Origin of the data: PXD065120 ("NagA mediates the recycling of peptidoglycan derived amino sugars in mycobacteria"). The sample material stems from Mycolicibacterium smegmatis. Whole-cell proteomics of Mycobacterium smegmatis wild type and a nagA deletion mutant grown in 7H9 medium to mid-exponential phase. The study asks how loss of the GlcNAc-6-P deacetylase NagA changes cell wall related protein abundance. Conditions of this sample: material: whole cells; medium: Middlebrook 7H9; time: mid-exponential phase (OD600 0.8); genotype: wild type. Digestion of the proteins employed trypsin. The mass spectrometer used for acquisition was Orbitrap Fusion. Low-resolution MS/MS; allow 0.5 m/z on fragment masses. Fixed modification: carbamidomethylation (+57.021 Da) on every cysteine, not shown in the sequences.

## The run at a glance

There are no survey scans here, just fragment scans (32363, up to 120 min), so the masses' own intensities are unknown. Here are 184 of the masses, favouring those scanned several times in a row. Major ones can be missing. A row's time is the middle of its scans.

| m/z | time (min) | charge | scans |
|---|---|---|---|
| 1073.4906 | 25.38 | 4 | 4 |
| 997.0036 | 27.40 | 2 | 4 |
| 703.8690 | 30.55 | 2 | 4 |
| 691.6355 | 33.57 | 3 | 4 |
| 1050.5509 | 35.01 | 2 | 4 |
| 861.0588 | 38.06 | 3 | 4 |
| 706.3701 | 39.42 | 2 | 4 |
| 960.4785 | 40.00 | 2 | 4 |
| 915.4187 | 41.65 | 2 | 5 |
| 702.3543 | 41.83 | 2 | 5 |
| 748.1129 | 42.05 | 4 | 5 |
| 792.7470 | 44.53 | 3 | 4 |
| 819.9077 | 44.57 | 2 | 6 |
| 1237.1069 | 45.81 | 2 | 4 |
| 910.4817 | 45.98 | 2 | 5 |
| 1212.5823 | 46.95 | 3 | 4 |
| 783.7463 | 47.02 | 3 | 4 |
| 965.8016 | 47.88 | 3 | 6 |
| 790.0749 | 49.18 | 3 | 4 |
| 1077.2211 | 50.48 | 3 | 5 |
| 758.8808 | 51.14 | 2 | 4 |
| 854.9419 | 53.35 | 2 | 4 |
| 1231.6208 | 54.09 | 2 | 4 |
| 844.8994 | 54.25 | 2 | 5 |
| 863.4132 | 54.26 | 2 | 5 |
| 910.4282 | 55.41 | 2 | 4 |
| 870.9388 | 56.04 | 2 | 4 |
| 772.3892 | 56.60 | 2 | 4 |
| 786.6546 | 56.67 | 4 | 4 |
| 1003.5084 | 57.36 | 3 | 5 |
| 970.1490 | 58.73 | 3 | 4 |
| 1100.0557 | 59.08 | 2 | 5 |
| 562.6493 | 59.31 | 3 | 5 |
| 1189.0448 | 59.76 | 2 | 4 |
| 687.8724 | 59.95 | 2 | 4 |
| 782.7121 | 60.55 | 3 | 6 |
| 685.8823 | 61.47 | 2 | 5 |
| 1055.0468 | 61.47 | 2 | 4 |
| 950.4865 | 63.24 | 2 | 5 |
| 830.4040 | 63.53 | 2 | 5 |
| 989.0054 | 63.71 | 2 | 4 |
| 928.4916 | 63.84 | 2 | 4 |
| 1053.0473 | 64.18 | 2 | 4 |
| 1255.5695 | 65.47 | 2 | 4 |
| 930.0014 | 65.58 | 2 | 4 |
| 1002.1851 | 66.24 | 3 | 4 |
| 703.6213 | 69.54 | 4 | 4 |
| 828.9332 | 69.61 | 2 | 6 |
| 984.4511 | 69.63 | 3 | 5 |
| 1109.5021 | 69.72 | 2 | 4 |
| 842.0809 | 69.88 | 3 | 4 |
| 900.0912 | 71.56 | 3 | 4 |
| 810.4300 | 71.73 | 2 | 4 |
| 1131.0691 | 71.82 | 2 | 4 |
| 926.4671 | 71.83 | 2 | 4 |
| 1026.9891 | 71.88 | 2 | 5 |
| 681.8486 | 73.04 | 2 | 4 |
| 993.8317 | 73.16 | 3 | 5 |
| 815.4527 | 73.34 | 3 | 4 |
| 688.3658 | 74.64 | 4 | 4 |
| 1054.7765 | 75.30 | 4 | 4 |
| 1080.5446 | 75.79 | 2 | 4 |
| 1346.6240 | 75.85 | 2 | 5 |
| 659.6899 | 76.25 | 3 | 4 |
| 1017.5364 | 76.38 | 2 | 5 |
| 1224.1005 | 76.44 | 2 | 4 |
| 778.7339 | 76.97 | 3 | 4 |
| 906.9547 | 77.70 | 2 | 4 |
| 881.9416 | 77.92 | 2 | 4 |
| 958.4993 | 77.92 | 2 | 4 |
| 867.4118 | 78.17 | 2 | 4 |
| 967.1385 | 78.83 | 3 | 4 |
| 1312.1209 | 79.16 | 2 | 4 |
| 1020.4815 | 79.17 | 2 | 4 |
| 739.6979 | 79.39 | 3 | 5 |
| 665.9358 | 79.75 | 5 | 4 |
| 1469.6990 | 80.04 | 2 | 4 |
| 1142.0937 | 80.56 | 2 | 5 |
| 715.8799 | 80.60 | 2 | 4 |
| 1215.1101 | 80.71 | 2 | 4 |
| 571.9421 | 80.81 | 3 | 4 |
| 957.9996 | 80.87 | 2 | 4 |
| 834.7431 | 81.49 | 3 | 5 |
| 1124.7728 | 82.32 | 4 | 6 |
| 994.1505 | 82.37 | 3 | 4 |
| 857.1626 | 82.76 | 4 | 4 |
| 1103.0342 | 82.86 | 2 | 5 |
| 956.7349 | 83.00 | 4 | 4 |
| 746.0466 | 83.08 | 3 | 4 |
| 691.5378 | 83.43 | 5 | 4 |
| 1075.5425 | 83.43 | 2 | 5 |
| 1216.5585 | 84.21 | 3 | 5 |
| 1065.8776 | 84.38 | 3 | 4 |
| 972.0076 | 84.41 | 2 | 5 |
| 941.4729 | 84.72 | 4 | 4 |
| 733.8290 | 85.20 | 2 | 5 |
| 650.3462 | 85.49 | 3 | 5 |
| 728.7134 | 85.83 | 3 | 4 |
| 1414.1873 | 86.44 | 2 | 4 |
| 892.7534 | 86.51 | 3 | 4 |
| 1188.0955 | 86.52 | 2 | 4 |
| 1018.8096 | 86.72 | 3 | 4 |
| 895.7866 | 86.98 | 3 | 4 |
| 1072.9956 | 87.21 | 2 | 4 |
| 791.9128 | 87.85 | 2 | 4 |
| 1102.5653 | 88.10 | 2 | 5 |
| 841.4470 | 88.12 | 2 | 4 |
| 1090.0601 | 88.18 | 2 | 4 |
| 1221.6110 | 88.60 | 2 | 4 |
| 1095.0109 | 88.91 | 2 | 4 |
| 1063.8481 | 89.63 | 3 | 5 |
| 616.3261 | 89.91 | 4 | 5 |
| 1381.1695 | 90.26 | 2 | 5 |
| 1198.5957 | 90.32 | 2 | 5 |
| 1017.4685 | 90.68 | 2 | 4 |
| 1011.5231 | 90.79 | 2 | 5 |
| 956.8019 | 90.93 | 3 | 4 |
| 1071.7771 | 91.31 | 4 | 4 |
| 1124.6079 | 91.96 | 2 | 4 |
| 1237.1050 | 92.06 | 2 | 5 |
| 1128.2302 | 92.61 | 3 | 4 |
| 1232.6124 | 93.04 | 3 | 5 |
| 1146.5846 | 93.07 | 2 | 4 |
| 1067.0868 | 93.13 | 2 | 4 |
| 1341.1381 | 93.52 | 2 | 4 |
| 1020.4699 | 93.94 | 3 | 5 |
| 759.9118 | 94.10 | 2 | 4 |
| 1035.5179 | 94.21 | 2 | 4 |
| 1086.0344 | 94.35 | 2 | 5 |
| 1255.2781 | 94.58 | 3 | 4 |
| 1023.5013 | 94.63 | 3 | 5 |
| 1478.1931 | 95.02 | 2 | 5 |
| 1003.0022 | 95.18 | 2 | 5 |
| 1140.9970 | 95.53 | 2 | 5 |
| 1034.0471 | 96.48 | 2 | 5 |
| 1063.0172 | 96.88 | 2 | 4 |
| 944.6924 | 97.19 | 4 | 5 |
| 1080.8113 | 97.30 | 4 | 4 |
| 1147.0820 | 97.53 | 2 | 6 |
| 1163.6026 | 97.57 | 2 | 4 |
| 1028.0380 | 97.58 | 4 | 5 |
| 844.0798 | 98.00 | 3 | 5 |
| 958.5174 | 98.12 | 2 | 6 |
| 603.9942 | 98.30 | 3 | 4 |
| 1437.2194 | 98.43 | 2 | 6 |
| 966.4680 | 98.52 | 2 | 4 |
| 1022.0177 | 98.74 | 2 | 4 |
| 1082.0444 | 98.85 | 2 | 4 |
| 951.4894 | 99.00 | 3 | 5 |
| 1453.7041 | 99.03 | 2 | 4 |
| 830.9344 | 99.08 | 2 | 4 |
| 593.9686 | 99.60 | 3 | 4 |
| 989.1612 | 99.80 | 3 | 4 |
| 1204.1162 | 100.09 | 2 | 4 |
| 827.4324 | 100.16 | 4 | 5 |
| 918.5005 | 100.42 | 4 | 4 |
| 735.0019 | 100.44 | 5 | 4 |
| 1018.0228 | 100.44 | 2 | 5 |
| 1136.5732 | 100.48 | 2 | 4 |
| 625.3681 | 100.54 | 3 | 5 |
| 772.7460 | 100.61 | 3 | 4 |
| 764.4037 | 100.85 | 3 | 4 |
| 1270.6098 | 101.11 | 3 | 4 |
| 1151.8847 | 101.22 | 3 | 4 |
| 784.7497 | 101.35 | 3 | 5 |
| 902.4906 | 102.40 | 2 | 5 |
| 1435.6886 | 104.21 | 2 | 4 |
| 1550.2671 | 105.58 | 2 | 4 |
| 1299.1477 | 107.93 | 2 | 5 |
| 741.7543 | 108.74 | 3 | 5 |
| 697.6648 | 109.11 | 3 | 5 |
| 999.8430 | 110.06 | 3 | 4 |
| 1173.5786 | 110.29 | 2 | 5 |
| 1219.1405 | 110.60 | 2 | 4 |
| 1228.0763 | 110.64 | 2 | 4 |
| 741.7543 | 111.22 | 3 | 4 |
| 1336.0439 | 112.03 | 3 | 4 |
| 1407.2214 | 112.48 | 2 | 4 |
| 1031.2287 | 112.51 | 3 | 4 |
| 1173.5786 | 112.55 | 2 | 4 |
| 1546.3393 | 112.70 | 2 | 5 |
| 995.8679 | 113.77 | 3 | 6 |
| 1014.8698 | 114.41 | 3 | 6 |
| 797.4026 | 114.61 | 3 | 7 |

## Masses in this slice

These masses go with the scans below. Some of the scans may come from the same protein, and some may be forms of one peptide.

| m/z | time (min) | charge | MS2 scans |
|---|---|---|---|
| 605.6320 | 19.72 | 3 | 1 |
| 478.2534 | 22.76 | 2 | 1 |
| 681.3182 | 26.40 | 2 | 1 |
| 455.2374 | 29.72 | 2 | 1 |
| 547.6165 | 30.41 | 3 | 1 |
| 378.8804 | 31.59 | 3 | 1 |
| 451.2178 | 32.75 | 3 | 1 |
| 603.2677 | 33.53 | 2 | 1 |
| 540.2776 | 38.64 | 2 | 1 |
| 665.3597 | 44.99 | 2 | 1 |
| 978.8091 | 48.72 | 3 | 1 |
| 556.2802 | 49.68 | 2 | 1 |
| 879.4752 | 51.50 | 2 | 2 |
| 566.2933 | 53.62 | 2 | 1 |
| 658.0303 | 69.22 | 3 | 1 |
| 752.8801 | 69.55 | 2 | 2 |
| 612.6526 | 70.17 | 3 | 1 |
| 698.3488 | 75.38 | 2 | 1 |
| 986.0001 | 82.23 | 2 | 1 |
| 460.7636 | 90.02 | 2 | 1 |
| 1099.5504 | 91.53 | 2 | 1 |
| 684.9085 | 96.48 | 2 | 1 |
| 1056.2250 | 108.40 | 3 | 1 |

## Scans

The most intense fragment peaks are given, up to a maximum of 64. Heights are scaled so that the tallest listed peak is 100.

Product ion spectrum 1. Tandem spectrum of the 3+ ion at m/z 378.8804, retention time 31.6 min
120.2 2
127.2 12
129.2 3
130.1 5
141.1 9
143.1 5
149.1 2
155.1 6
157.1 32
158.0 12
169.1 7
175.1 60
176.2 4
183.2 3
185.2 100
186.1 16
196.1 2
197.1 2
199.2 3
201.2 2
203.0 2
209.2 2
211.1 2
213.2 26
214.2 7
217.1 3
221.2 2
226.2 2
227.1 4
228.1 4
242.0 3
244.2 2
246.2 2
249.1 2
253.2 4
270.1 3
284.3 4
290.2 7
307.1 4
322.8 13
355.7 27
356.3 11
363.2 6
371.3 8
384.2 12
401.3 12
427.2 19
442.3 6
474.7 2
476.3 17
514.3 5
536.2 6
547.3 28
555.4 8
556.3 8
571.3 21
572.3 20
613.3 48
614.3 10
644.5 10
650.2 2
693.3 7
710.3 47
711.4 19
Ion assignments: 157.1 y1-H2O, 175.1 y1, 185.2 a2, 213.2 b2, 355.7 y6^2, 427.2 y3, 556.3 y4, 613.3 y5, 614.3 y5 iso1, 710.3 y6, 711.4 y6 iso1
Rank 1: LVIVPGEHDR 99%
From: Biphenyl-2,3-diol 1,2-dioxygenase (MSMEG_6036, A0R522)

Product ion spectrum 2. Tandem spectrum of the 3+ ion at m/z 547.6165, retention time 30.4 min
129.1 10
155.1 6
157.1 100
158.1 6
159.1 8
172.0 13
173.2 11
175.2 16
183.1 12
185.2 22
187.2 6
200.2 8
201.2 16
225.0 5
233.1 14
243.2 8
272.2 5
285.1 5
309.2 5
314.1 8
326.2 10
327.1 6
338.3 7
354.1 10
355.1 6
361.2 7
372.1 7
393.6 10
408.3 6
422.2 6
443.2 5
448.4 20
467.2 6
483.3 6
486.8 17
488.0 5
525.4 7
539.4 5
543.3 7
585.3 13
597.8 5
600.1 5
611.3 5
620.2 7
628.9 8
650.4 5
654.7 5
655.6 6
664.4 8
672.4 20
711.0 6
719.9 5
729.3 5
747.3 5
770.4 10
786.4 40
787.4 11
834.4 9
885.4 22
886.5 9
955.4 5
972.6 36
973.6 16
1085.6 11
Ion assignments: 157.1 a2 or y1-H2O, 175.2 y1, 185.2 b2, 314.1 b3, 361.2 y3, 448.4 y4, 486.8 y9^2, 543.3 y10^2, 585.3 y5, 628.9 y12^2, 664.4 y13^2, 672.4 y6, 719.9 y14-H2O^2, 786.4 y7, 787.4 y7 iso1, 885.4 y8, 886.5 y8 iso1, 972.6 y9, 973.6 y9 iso1, 1085.6 y10
Rank 1: AIEAGNLSVNSHSSVR 99%
From: Aldehyde dehydrogenase (MSMEG_2597, A0QVJ6)

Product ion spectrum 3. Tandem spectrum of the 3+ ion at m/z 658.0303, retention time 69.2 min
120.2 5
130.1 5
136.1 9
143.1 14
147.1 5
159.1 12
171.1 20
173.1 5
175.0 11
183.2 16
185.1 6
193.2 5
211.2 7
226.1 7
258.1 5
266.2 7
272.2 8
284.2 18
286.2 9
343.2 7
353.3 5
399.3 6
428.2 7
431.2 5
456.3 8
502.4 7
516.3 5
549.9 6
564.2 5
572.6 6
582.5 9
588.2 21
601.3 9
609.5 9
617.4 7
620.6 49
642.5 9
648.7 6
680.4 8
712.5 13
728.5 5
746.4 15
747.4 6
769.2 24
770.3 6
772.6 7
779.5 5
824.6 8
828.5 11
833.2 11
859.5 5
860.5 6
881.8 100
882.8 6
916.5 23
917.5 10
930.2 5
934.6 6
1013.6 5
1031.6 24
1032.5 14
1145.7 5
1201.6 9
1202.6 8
Ion assignments: 159.1 imm W, 175.0 y1, 183.2 a2, 193.2 b2-H2O, 211.2 b2, 456.3 y3-H2O, 588.2 y16^3, 601.3 b12^2, 620.6 y17^3, 642.5 y5, 712.5 y13^2, 769.2 y14^2, 828.5 y7, 833.2 y15^2, 881.8 y16^2, 930.2 y17^2, 1201.6 b12, 1202.6 b12 iso1
Rank 1: LPPQLVGRPADGEPAWLR 99%
From: Biphenyl-2,3-diol 1,2-dioxygenase (MSMEG_6036, A0R522)

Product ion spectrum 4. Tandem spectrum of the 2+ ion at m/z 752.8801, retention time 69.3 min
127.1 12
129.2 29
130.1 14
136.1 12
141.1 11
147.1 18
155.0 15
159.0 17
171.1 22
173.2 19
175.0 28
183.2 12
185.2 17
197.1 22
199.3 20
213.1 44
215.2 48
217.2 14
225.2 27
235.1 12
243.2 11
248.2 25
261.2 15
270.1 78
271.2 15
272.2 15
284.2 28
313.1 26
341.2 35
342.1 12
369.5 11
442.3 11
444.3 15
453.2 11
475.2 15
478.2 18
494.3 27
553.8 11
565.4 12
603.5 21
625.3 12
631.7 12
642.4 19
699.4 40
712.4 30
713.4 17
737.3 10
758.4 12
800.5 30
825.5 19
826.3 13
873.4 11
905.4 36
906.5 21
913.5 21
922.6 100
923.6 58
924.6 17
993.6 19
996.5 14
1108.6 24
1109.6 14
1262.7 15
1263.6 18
Ion assignments: 129.2 y1-H2O, 147.1 y1, 215.2 a2, 225.2 b2-H2O, 243.2 b2, 248.2 y2, 272.2 a3, 478.2 y4, 494.3 b5-H2O, 565.4 b6-H2O, 603.5 y11^2, 625.3 y5, 712.4 y6, 713.4 y6 iso1, 825.5 y7, 826.3 y7 iso1, 922.6 y8, 923.6 y8 iso1, 993.6 y9, 1108.6 y10, 1109.6 y10 iso1, 1262.7 y12
Rank 1: ELGPDAPLSFTETK 99%
From: Aldehyde dehydrogenase (MSMEG_2597, A0QVJ6)

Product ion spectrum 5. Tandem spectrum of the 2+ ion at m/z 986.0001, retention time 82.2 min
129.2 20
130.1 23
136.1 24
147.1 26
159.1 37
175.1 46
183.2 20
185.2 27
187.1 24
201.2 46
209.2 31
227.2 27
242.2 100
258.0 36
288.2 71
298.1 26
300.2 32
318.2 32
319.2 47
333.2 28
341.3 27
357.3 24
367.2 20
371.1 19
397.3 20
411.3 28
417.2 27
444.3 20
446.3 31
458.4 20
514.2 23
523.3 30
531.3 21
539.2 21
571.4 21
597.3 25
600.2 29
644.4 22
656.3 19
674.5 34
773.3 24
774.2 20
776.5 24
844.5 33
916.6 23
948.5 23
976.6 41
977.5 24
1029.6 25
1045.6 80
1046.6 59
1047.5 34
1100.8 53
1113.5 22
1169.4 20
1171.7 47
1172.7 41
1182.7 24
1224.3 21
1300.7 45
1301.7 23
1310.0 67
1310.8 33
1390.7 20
Ion assignments: 159.1 imm W, 175.1 y1, 242.2 b2, 288.2 y2, 341.3 b3, 411.3 b4-NH3, 531.3 y4, 644.4 y5, 844.5 y7, 1029.6 y9, 1100.8 y10, 1171.7 y11, 1172.7 y11 iso1, 1300.7 y12, 1301.7 y12 iso1
Rank 1: LQVSGWEAANAAELQDIR 99%
From: Biphenyl-2,3-diol 1,2-dioxygenase (MSMEG_6036, A0R522)

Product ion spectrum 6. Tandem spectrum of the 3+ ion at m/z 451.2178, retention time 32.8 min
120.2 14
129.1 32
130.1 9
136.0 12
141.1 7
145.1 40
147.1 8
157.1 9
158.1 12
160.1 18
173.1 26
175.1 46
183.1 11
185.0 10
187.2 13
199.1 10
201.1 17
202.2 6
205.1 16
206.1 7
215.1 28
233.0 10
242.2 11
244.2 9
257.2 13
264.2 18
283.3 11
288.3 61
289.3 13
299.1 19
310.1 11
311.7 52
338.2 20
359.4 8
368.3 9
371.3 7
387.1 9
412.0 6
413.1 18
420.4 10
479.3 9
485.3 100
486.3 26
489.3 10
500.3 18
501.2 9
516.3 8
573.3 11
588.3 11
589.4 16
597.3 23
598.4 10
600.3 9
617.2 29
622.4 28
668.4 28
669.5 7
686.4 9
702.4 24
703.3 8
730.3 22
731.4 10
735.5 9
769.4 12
Ion assignments: 120.2 imm F, 136.0 imm Y, 157.1 y1-H2O, 158.1 y1-NH3, 175.1 y1, 311.7 y4^2, 338.2 y2, 368.3 y5^2, 387.1 b3, 485.3 y3, 486.3 y3 iso1, 516.3 b4, 589.4 b9^2, 617.2 b5, 622.4 y4, 730.3 b6, 731.4 b6 iso1
Rank 1: DDRETLHFYR 99%
From: Biphenyl-2,3-diol 1,2-dioxygenase (MSMEG_6036, A0R522)

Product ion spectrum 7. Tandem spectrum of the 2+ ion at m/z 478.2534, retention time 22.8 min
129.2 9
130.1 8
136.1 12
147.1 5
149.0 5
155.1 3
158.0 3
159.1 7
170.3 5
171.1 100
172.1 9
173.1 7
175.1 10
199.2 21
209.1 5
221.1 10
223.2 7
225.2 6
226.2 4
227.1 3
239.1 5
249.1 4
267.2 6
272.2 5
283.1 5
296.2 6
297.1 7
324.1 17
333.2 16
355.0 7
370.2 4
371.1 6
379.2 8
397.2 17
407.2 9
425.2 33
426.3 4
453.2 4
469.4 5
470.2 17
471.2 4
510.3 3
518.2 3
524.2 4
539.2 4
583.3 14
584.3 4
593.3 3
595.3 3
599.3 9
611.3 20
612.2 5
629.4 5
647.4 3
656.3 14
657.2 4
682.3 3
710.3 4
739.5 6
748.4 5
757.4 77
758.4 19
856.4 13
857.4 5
Ion assignments: 129.2 y1-H2O, 147.1 y1, 159.1 imm W, 171.1 a2, 199.2 b2, 272.2 a3, 333.2 y2, 453.2 y3-NH3, 470.2 y3, 471.2 y3 iso1, 599.3 y4, 656.3 y5, 657.2 y5 iso1, 757.4 y6, 758.4 y6 iso1, 856.4 y7, 857.4 y7 iso1
Rank 1: VVTGEHWK 99%
From: ferredoxin--NADP(+) reductase (MSMEG2086, A4ZHS2)

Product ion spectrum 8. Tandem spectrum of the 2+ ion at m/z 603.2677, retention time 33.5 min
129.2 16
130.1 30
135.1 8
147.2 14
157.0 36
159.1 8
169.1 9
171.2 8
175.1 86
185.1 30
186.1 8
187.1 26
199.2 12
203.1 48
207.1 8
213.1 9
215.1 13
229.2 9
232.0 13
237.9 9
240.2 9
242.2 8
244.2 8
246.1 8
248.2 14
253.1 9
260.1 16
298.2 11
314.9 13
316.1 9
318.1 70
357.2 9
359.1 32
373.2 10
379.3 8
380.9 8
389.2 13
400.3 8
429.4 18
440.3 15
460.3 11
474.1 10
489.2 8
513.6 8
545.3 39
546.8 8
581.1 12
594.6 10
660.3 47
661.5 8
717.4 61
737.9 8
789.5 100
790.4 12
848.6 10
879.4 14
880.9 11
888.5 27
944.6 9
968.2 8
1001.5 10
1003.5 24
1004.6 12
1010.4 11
Ion assignments: 175.1 y1 or a2, 185.1 b2-H2O, 203.1 b2, 318.1 b3, 359.1 y3, 389.2 a4, 474.1 y4, 545.3 y5, 660.3 y6, 661.5 y6 iso1, 789.5 y7, 790.4 y7 iso1, 888.5 y8, 1003.5 y9, 1004.6 y9 iso1
Rank 1: SDDVEDADALR 99%
From: Uncharacterized protein (MSMEI_5574, I7GFN8)

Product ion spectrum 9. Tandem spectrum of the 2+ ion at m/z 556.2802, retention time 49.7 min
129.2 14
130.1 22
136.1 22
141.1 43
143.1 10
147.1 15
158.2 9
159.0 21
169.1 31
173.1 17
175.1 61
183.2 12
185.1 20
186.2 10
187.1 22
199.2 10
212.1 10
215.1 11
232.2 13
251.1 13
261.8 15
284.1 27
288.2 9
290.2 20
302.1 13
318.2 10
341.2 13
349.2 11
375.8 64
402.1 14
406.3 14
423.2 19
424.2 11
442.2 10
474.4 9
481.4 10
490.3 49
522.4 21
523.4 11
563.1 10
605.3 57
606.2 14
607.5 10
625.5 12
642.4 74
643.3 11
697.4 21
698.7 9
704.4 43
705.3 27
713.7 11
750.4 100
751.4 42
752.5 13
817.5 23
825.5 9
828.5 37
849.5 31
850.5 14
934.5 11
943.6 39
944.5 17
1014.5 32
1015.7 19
Relative to scan 3, this peptide measures about 860.52 Da lighter. Recurring here: scan 3's y1, y5 and y7. Shifted by that mass: scan 3's b12 to 341.2 (b4 here).
Ion assignments: 141.1 a2, 159.0 imm W, 169.1 b2, 175.1 y1, 284.1 b3, 288.2 y2, 341.2 b4, 442.2 a5, 474.4 y3, 642.4 y5, 643.3 y5 iso1, 828.5 y7, 943.6 y8, 944.5 y8 iso1, 1014.5 y9
Rank 1: PADGEPAWLR 99%
From: Biphenyl-2,3-diol 1,2-dioxygenase (MSMEG_6036, A0R522)

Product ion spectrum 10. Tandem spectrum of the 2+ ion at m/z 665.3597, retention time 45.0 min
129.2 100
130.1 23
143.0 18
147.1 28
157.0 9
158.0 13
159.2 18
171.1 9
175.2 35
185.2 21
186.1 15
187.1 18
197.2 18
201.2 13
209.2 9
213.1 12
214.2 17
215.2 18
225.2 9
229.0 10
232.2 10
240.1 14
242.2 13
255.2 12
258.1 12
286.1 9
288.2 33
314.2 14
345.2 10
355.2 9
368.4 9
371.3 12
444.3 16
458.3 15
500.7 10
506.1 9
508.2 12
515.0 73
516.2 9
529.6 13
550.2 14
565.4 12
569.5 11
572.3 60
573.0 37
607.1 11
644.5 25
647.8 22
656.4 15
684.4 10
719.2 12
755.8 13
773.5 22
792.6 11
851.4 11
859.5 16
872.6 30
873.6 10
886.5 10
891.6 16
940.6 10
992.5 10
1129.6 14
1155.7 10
Ion assignments: 159.2 a2, 175.2 y1, 187.1 b2, 214.2 y2-H2O, 215.2 y2-NH3, 232.2 y2, 345.2 y3, 444.3 y4, 458.3 b4, 515.0 y9^2, 572.3 y10^2, 644.5 y6, 656.4 precursor-H2O^2, 773.5 y7, 872.6 y8, 873.6 y8 iso1, 886.5 b8, 1155.7 b11
Rank 1: GEDRVESIVLGR 99%
From: ferredoxin--NADP(+) reductase (MSMEG2086, A4ZHS2)

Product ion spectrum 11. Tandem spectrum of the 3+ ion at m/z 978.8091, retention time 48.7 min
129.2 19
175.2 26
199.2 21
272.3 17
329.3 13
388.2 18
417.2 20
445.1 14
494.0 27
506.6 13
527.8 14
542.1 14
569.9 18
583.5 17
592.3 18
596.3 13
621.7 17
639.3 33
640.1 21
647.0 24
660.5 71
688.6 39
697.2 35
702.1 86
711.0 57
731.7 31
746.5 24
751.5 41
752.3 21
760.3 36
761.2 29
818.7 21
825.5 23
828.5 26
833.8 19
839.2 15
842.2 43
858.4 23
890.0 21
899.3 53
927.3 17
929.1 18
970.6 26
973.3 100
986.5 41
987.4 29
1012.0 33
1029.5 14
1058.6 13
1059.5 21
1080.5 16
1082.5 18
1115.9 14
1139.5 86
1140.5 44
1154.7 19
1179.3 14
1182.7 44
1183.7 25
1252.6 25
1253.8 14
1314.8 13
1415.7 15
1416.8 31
Ion assignments: 175.2 y1, 272.3 y2, 417.2 b4, 494.0 b9^2, 592.3 b11^2, 639.3 y5, 660.5 b12^2, 702.1 b13-H2O^2, 711.0 b13^2, 751.5 b14-H2O^2, 760.3 b14^2, 825.5 y7, 842.2 b15^2, 858.4 b8, 927.3 b17^2, 986.5 b9, 987.4 b9 iso1, 1082.5 y10, 1139.5 y11, 1140.5 y11 iso1, 1154.7 a11, 1182.7 b11, 1183.7 b11 iso1, 1252.6 y12, 1253.8 y12 iso1, 1415.7 y13
Rank 1: FPGDRDAVQPVHTVYIGAADADEHTPR 99%
From: Uncharacterized protein (MSMEI_5574, I7GFN8)

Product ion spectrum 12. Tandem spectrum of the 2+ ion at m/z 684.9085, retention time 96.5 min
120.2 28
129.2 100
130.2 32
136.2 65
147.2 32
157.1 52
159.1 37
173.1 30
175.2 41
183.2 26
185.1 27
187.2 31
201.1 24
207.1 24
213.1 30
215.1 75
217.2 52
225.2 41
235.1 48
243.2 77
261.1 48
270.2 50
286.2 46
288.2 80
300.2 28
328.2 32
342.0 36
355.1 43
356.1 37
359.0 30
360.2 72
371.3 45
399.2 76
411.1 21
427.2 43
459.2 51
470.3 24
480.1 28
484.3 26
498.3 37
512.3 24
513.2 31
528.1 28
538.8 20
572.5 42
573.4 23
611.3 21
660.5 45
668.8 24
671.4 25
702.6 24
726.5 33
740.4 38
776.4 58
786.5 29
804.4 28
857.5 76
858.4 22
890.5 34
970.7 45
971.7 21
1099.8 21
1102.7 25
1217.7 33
Ion assignments: 129.2 a2 or y1-H2O, 147.2 y1, 157.1 b2, 243.2 y2-H2O, 261.1 y2, 270.2 b3, 360.2 y3, 371.3 a4, 399.2 b4, 459.2 y4, 484.3 a5, 512.3 b5, 572.5 y5, 671.4 y6, 786.5 y7, 857.5 y8, 858.4 y8 iso1, 970.7 y9, 971.7 y9 iso1, 1099.8 y10
Rank 1: GVLELADVIVVNK 99%
From: LAO/AO transport system ATPase (MSMEI_3079, I7FLE2)

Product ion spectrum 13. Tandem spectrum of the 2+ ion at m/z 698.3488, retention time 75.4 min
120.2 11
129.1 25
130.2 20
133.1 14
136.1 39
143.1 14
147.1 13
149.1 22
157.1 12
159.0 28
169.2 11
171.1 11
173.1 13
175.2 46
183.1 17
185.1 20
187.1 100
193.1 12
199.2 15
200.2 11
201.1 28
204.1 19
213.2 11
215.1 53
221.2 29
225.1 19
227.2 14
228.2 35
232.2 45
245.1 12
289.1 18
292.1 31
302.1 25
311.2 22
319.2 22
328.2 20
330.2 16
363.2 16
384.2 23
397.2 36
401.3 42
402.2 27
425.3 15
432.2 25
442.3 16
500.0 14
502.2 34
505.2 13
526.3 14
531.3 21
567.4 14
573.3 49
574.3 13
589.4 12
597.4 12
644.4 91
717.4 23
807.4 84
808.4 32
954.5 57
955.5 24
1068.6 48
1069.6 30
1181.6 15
Ion assignments: 120.2 imm F, 136.1 imm Y, 157.1 y1-H2O, 175.2 y1, 187.1 a2, 215.1 b2, 328.2 b3, 401.3 y3, 425.3 b4-NH3, 442.3 b4, 502.2 y4, 573.3 y5, 574.3 y5 iso1, 589.4 b5, 644.4 y6, 807.4 y7, 808.4 y7 iso1, 954.5 y8, 955.5 y8 iso1, 1068.6 y9, 1069.6 y9 iso1, 1181.6 y10
Rank 1: DVLNFYAATPER 99%
From: Aldehyde dehydrogenase (MSMEG_2597, A0QVJ6)

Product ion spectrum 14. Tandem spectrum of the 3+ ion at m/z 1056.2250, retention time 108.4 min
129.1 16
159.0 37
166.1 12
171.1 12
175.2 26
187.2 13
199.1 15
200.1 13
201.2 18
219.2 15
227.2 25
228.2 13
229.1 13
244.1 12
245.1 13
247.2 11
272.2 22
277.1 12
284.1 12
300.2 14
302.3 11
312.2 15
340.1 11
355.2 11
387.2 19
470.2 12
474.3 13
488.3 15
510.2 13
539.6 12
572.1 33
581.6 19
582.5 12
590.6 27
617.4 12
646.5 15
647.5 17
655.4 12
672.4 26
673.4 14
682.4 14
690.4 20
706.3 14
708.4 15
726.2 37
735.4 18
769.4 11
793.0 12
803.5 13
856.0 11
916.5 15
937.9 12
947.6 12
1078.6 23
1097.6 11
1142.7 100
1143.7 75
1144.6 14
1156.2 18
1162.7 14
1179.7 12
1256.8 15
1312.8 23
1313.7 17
Ion assignments: 159.0 imm W, 175.2 y1, 199.1 b2-H2O, 302.3 a3, 312.2 b3-H2O, 387.2 y3, 488.3 y4 or a4, 572.1 y9^2, 590.6 b10^2, 617.4 y5, 655.4 b5-NH3, 672.4 b5, 673.4 b5 iso1, 769.4 b6, 803.5 y6, 916.5 y7, 947.6 b8-H2O or b18-H2O^2, 1078.6 b9, 1142.7 y9, 1143.7 y9 iso1, 1162.7 b10-NH3, 1179.7 b10, 1312.8 y11, 1313.7 y11 iso1
Rank 1: ESLWRPPVLTMSAVEGTGLPELWETVLR 99%
From: LAO/AO transport system ATPase (MSMEI_3079, I7FLE2)

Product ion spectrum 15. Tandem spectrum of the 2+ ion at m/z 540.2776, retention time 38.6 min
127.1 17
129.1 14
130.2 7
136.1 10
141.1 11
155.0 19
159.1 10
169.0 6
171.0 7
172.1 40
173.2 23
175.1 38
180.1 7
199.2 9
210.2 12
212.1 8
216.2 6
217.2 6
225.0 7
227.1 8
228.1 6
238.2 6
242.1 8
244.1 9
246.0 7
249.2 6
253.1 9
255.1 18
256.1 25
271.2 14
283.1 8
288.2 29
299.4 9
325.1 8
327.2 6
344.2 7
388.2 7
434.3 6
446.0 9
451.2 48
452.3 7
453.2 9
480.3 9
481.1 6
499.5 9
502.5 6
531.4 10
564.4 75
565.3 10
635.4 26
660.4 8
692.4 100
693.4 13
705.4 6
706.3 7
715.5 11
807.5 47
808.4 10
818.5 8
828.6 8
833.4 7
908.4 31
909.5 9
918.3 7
Ion assignments: 136.1 imm Y, 155.0 b2-NH3, 172.1 b2, 175.1 y1, 255.1 b3-H2O, 256.1 b3-NH3, 271.2 y2-NH3, 288.2 y2, 388.2 b4, 434.3 y3-NH3, 451.2 y3, 452.3 y3 iso1, 531.4 precursor-H2O^2, 564.4 y4, 565.3 y4 iso1, 635.4 y5, 692.4 y6, 693.4 y6 iso1, 807.5 y7, 808.4 y7 iso1, 908.4 y8, 909.5 y8 iso1
Rank 1: GNTDGALYLR 99%
From: Biphenyl-2,3-diol 1,2-dioxygenase (MSMEG_6036, A0R522)

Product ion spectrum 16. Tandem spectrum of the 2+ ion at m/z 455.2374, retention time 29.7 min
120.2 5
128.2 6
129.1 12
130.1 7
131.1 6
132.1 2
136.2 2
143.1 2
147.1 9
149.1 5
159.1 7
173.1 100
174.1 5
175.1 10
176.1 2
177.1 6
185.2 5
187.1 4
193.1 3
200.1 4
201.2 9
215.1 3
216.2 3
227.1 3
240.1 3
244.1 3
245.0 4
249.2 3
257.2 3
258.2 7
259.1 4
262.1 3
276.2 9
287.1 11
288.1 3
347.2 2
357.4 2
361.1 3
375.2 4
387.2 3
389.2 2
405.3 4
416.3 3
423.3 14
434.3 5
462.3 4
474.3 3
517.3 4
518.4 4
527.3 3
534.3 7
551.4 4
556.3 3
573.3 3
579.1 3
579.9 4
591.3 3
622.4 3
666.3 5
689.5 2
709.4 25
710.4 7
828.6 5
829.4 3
Ion assignments: 120.2 imm F, 129.1 y1-H2O, 147.1 y1, 173.1 a2, 201.2 b2, 258.2 y2-H2O, 276.2 y2, 405.3 y3-H2O, 423.3 y3, 534.3 y4-NH3, 551.4 y4, 622.4 y5, 709.4 y6, 710.4 y6 iso1
Rank 1: SISAQFEK 99%
From: ferredoxin--NADP(+) reductase (MSMEG2086, A4ZHS2)

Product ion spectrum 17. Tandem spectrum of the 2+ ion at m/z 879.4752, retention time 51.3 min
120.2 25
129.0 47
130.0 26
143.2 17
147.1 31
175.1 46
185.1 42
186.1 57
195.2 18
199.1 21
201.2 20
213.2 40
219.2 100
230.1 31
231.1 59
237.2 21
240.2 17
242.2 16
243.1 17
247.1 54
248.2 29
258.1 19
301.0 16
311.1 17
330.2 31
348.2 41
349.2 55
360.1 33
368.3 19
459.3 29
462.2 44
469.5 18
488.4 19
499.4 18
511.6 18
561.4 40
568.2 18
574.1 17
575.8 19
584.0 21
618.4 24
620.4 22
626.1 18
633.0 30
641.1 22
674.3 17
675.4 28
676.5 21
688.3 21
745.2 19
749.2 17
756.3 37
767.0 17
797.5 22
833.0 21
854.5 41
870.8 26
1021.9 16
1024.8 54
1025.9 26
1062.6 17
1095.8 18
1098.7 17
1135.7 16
Ion assignments: 129.0 y1-H2O, 147.1 y1, 219.2 a2, 231.1 y2-NH3, 247.1 b2, 248.2 y2, 330.2 b3-H2O, 348.2 b3, 349.2 y3, 459.3 b4-H2O, 462.2 y4, 561.4 y5, 797.5 y7, 854.5 y8, 870.8 precursor-H2O^2, 1024.8 y10, 1025.9 y10 iso1, 1098.7 b10, 1135.7 y11-NH3
Rank 1: FVTEEQGLGHVVLTTK 99%
From: Biphenyl-2,3-diol 1,2-dioxygenase (MSMEG_6036, A0R522)

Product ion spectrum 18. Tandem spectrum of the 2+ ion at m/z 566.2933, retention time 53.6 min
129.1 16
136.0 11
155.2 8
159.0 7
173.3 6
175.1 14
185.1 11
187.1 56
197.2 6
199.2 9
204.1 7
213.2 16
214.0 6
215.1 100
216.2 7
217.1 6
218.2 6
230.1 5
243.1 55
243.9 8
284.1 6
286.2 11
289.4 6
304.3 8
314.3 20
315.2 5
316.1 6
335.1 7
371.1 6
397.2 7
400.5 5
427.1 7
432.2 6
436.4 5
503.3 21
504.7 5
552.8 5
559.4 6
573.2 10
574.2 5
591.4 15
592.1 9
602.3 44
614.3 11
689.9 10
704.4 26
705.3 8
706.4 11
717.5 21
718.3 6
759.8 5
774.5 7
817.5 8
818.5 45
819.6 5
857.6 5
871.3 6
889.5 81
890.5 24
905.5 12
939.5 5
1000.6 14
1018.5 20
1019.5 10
Ion assignments: 159.0 imm W, 175.1 y1, 215.1 a2, 243.1 b2, 286.2 a3, 314.3 b3, 397.2 b4-H2O, 432.2 y3, 503.3 y4, 602.3 y5, 717.5 y6, 718.3 y6 iso1, 818.5 y7, 819.6 y7 iso1, 889.5 y8, 890.5 y8 iso1, 939.5 b9-H2O, 1000.6 y9-H2O, 1018.5 y9, 1019.5 y9 iso1
Rank 1: IEATDVAAWR 99%
From: Biphenyl-2,3-diol 1,2-dioxygenase (MSMEG_6036, A0R522)

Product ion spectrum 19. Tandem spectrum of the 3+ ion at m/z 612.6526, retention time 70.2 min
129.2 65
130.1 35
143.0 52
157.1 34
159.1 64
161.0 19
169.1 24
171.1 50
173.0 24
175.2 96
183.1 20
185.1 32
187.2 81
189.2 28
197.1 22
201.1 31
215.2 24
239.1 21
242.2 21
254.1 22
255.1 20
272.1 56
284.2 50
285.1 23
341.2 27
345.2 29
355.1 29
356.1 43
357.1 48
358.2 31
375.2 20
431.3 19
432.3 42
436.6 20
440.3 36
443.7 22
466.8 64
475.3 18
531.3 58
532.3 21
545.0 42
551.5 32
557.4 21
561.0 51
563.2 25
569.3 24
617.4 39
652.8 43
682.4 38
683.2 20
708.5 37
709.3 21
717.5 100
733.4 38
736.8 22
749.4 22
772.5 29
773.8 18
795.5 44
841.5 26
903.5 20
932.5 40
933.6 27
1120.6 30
Ion assignments: 157.1 y1-H2O, 161.0 a2, 171.1 b2-H2O, 175.2 y1, 185.1 y3^2, 189.2 b2, 440.3 y4, 466.8 y8^2, 561.0 y10^2, 569.3 y5, 617.4 y11^2, 652.8 y12^2, 682.4 y6, 683.2 y6 iso1, 717.5 y13^2, 773.8 y14^2, 795.5 y7, 932.5 y8, 933.6 y8 iso1, 1120.6 y10
Rank 1: STTIEALGMHLIEAGHR 99%
From: LAO/AO transport system ATPase (MSMEI_3079, I7FLE2)

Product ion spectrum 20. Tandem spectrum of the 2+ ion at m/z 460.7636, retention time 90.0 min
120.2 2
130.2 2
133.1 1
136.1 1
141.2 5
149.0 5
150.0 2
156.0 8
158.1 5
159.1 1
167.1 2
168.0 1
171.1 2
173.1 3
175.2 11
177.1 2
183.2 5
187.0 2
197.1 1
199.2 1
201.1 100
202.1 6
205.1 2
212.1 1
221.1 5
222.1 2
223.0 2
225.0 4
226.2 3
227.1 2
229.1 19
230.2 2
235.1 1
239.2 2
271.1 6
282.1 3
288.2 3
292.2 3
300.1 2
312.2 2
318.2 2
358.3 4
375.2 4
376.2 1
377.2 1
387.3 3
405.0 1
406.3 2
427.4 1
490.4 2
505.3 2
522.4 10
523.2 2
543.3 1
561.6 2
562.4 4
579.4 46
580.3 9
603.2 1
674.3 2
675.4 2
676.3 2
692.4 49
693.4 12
Ion assignments: 158.1 y1-NH3, 175.2 y1, 201.1 a2, 229.1 b2, 288.2 y2, 358.3 y3-NH3, 375.2 y3, 505.3 y4-NH3, 522.4 y4, 523.2 y4 iso1, 562.4 y5-NH3, 579.4 y5, 580.3 y5 iso1, 675.4 y6-NH3, 692.4 y6, 693.4 y6 iso1
Rank 1: DILGFSLR 99%
From: Biphenyl-2,3-diol 1,2-dioxygenase (MSMEG_6036, A0R522)

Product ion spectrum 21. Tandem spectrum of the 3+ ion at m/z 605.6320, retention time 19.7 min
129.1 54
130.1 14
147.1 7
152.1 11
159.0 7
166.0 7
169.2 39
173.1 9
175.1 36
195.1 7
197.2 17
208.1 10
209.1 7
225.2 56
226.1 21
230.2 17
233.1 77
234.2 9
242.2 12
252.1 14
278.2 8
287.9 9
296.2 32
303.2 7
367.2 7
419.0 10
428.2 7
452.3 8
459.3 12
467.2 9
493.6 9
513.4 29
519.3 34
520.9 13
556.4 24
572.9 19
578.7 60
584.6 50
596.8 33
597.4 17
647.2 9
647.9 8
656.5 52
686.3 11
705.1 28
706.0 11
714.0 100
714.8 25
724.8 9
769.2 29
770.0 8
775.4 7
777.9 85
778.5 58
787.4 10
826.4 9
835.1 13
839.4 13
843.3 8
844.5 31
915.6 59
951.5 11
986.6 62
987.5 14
Ion assignments: 129.1 y1-H2O, 147.1 y1, 169.2 b2-H2O, 656.5 y6, 787.4 y7, 835.1 b14^2
Rank 1: SVYDRFMEMLEPAVK 30%
From: Aldehyde dehydrogenase (MSMEG_2597, A0QVJ6), if the peptide is right

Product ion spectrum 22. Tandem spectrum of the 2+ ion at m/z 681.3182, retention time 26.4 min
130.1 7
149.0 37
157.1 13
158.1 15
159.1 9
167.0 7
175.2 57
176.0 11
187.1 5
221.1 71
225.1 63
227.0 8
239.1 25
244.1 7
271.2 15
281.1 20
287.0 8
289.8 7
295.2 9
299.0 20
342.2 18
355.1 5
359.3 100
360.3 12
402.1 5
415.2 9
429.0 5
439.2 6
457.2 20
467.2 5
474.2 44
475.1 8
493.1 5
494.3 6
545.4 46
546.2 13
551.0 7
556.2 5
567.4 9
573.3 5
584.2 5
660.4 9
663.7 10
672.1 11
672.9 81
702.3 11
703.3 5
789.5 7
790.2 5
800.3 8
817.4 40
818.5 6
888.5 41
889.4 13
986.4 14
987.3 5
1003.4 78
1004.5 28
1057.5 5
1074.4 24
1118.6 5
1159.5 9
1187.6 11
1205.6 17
Compared with scan 8, the neutral mass is about 156.10 Da heavier. The peaks in common include scan 8's y5, y6, y7 and y8.
Ion assignments: 157.1 y1-H2O, 158.1 y1-NH3, 175.2 y1, 227.0 b2-NH3, 244.1 b2, 271.2 y2-NH3, 342.2 b3-NH3, 359.3 y3 or b3, 457.2 b4-NH3 or y4-NH3, 474.2 b4 or y4, 545.4 y5, 546.2 y5 iso1, 556.2 b5-NH3, 573.3 b5, 660.4 y6, 672.1 precursor-H2O^2, 702.3 b6, 703.3 b6 iso1, 789.5 y7, 800.3 b7-NH3, 817.4 b7, 818.5 b7 iso1, 888.5 y8, 889.4 y8 iso1, 986.4 b9-NH3 or y9-NH3, 1003.4 y9 or b9, 1057.5 b10-NH3, 1074.4 b10, 1118.6 y10, 1159.5 a11, 1187.6 b11, 1205.6 y11
Rank 1: RSDDVEDADALR 99%
From: Uncharacterized protein (MSMEI_5574, I7GFN8)

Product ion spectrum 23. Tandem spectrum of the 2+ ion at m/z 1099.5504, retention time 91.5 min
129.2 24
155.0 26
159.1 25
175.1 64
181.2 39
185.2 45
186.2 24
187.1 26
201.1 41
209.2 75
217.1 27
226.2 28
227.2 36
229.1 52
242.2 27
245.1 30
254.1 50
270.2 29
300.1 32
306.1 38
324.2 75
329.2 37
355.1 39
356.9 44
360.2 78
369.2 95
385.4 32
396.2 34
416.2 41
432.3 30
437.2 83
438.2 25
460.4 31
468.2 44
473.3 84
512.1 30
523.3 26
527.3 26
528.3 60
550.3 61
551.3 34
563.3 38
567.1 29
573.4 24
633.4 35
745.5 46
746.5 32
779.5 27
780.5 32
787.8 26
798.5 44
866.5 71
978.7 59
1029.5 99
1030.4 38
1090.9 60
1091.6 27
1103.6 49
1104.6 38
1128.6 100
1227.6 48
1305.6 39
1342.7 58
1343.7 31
Ion assignments: 175.1 y1, 181.2 a2, 209.2 b2, 324.2 b3, 437.2 b4, 438.2 b4 iso1, 460.4 y4, 550.3 b5, 573.4 y5, 633.4 b6-H2O, 745.5 y7, 780.5 b7, 1090.9 precursor-H2O^2, 1103.6 y11, 1104.6 y11 iso1, 1305.6 y13
Rank 1: HADLLTELSDGEGDTALALTR 99%
From: Uncharacterized protein (MSMEI_5574, I7GFN8)

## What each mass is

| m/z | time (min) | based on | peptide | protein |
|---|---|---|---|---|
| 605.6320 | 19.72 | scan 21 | SVYDRFMEMLEPAVK (only a guess) | Aldehyde dehydrogenase (A0QVJ6), if the peptide is right |
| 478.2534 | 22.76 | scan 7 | VVTGEHWK | ferredoxin--NADP(+) reductase (A4ZHS2) |
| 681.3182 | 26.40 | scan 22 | RSDDVEDADALR | Uncharacterized protein (I7GFN8) |
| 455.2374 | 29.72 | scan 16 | SISAQFEK | ferredoxin--NADP(+) reductase (A4ZHS2) |
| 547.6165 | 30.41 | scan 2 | AIEAGNLSVNSHSSVR | Aldehyde dehydrogenase (A0QVJ6) |
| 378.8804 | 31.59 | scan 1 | LVIVPGEHDR | Biphenyl-2,3-diol 1,2-dioxygenase (A0R522) |
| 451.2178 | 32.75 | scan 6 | DDRETLHFYR | Biphenyl-2,3-diol 1,2-dioxygenase (A0R522) |
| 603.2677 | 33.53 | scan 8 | SDDVEDADALR | Uncharacterized protein (I7GFN8) |
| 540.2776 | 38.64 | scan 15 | GNTDGALYLR | Biphenyl-2,3-diol 1,2-dioxygenase (A0R522) |
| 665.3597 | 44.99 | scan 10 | GEDRVESIVLGR | ferredoxin--NADP(+) reductase (A4ZHS2) |
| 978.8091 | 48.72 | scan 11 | FPGDRDAVQPVHTVYIGAADADEHTPR | Uncharacterized protein (I7GFN8) |
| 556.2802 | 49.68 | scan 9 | PADGEPAWLR | Biphenyl-2,3-diol 1,2-dioxygenase (A0R522) |
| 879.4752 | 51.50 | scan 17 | FVTEEQGLGHVVLTTK | Biphenyl-2,3-diol 1,2-dioxygenase (A0R522) |
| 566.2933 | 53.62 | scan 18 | IEATDVAAWR | Biphenyl-2,3-diol 1,2-dioxygenase (A0R522) |
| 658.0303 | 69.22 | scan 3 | LPPQLVGRPADGEPAWLR | Biphenyl-2,3-diol 1,2-dioxygenase (A0R522) |
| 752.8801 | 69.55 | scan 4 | ELGPDAPLSFTETK | Aldehyde dehydrogenase (A0QVJ6) |
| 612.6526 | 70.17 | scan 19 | STTIEALGMHLIEAGHR | LAO/AO transport system ATPase (I7FLE2) |
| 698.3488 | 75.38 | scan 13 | DVLNFYAATPER | Aldehyde dehydrogenase (A0QVJ6) |
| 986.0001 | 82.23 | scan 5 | LQVSGWEAANAAELQDIR | Biphenyl-2,3-diol 1,2-dioxygenase (A0R522) |
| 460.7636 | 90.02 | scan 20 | DILGFSLR | Biphenyl-2,3-diol 1,2-dioxygenase (A0R522) |
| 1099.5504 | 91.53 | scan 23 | HADLLTELSDGEGDTALALTR | Uncharacterized protein (I7GFN8) |
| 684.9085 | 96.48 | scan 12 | GVLELADVIVVNK | LAO/AO transport system ATPase (I7FLE2) |
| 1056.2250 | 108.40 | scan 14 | ESLWRPPVLTMSAVEGTGLPELWETVLR | LAO/AO transport system ATPase (I7FLE2) |

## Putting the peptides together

- Scans 1, 3, 5, 6, 9, 15, 17, 18 and 20: 9 peptides of Biphenyl-2,3-diol 1,2-dioxygenase (MSMEG_6036, A0R522). These scans cover residues 11-20, 34-43, 51-78, 136-169 and 174-191 of its 299 residues.
- Scans 2, 4 and 13: 3 peptides of Aldehyde dehydrogenase (MSMEG_2597, A0QVJ6). These scans cover residues 90-101, 401-416 and 432-445 of its 451 residues. Scan 21 may belong here too.
- Scans 7, 10 and 16: 3 peptides of ferredoxin--NADP(+) reductase (MSMEG2086, A4ZHS2). These scans cover residues 75-82, 296-307 and 429-436 of its 468 residues.
- Scans 8, 11, 22 and 23: 4 peptides of Uncharacterized protein (MSMEI_5574, I7GFN8). These scans cover residues 38-64, 77-97 and 119-130 of its 412 residues.
- Scans 12, 14 and 19: 3 peptides of LAO/AO transport system ATPase (MSMEI_3079, I7FLE2). These scans cover residues 67-83, 188-200 and 227-254 of its 325 residues.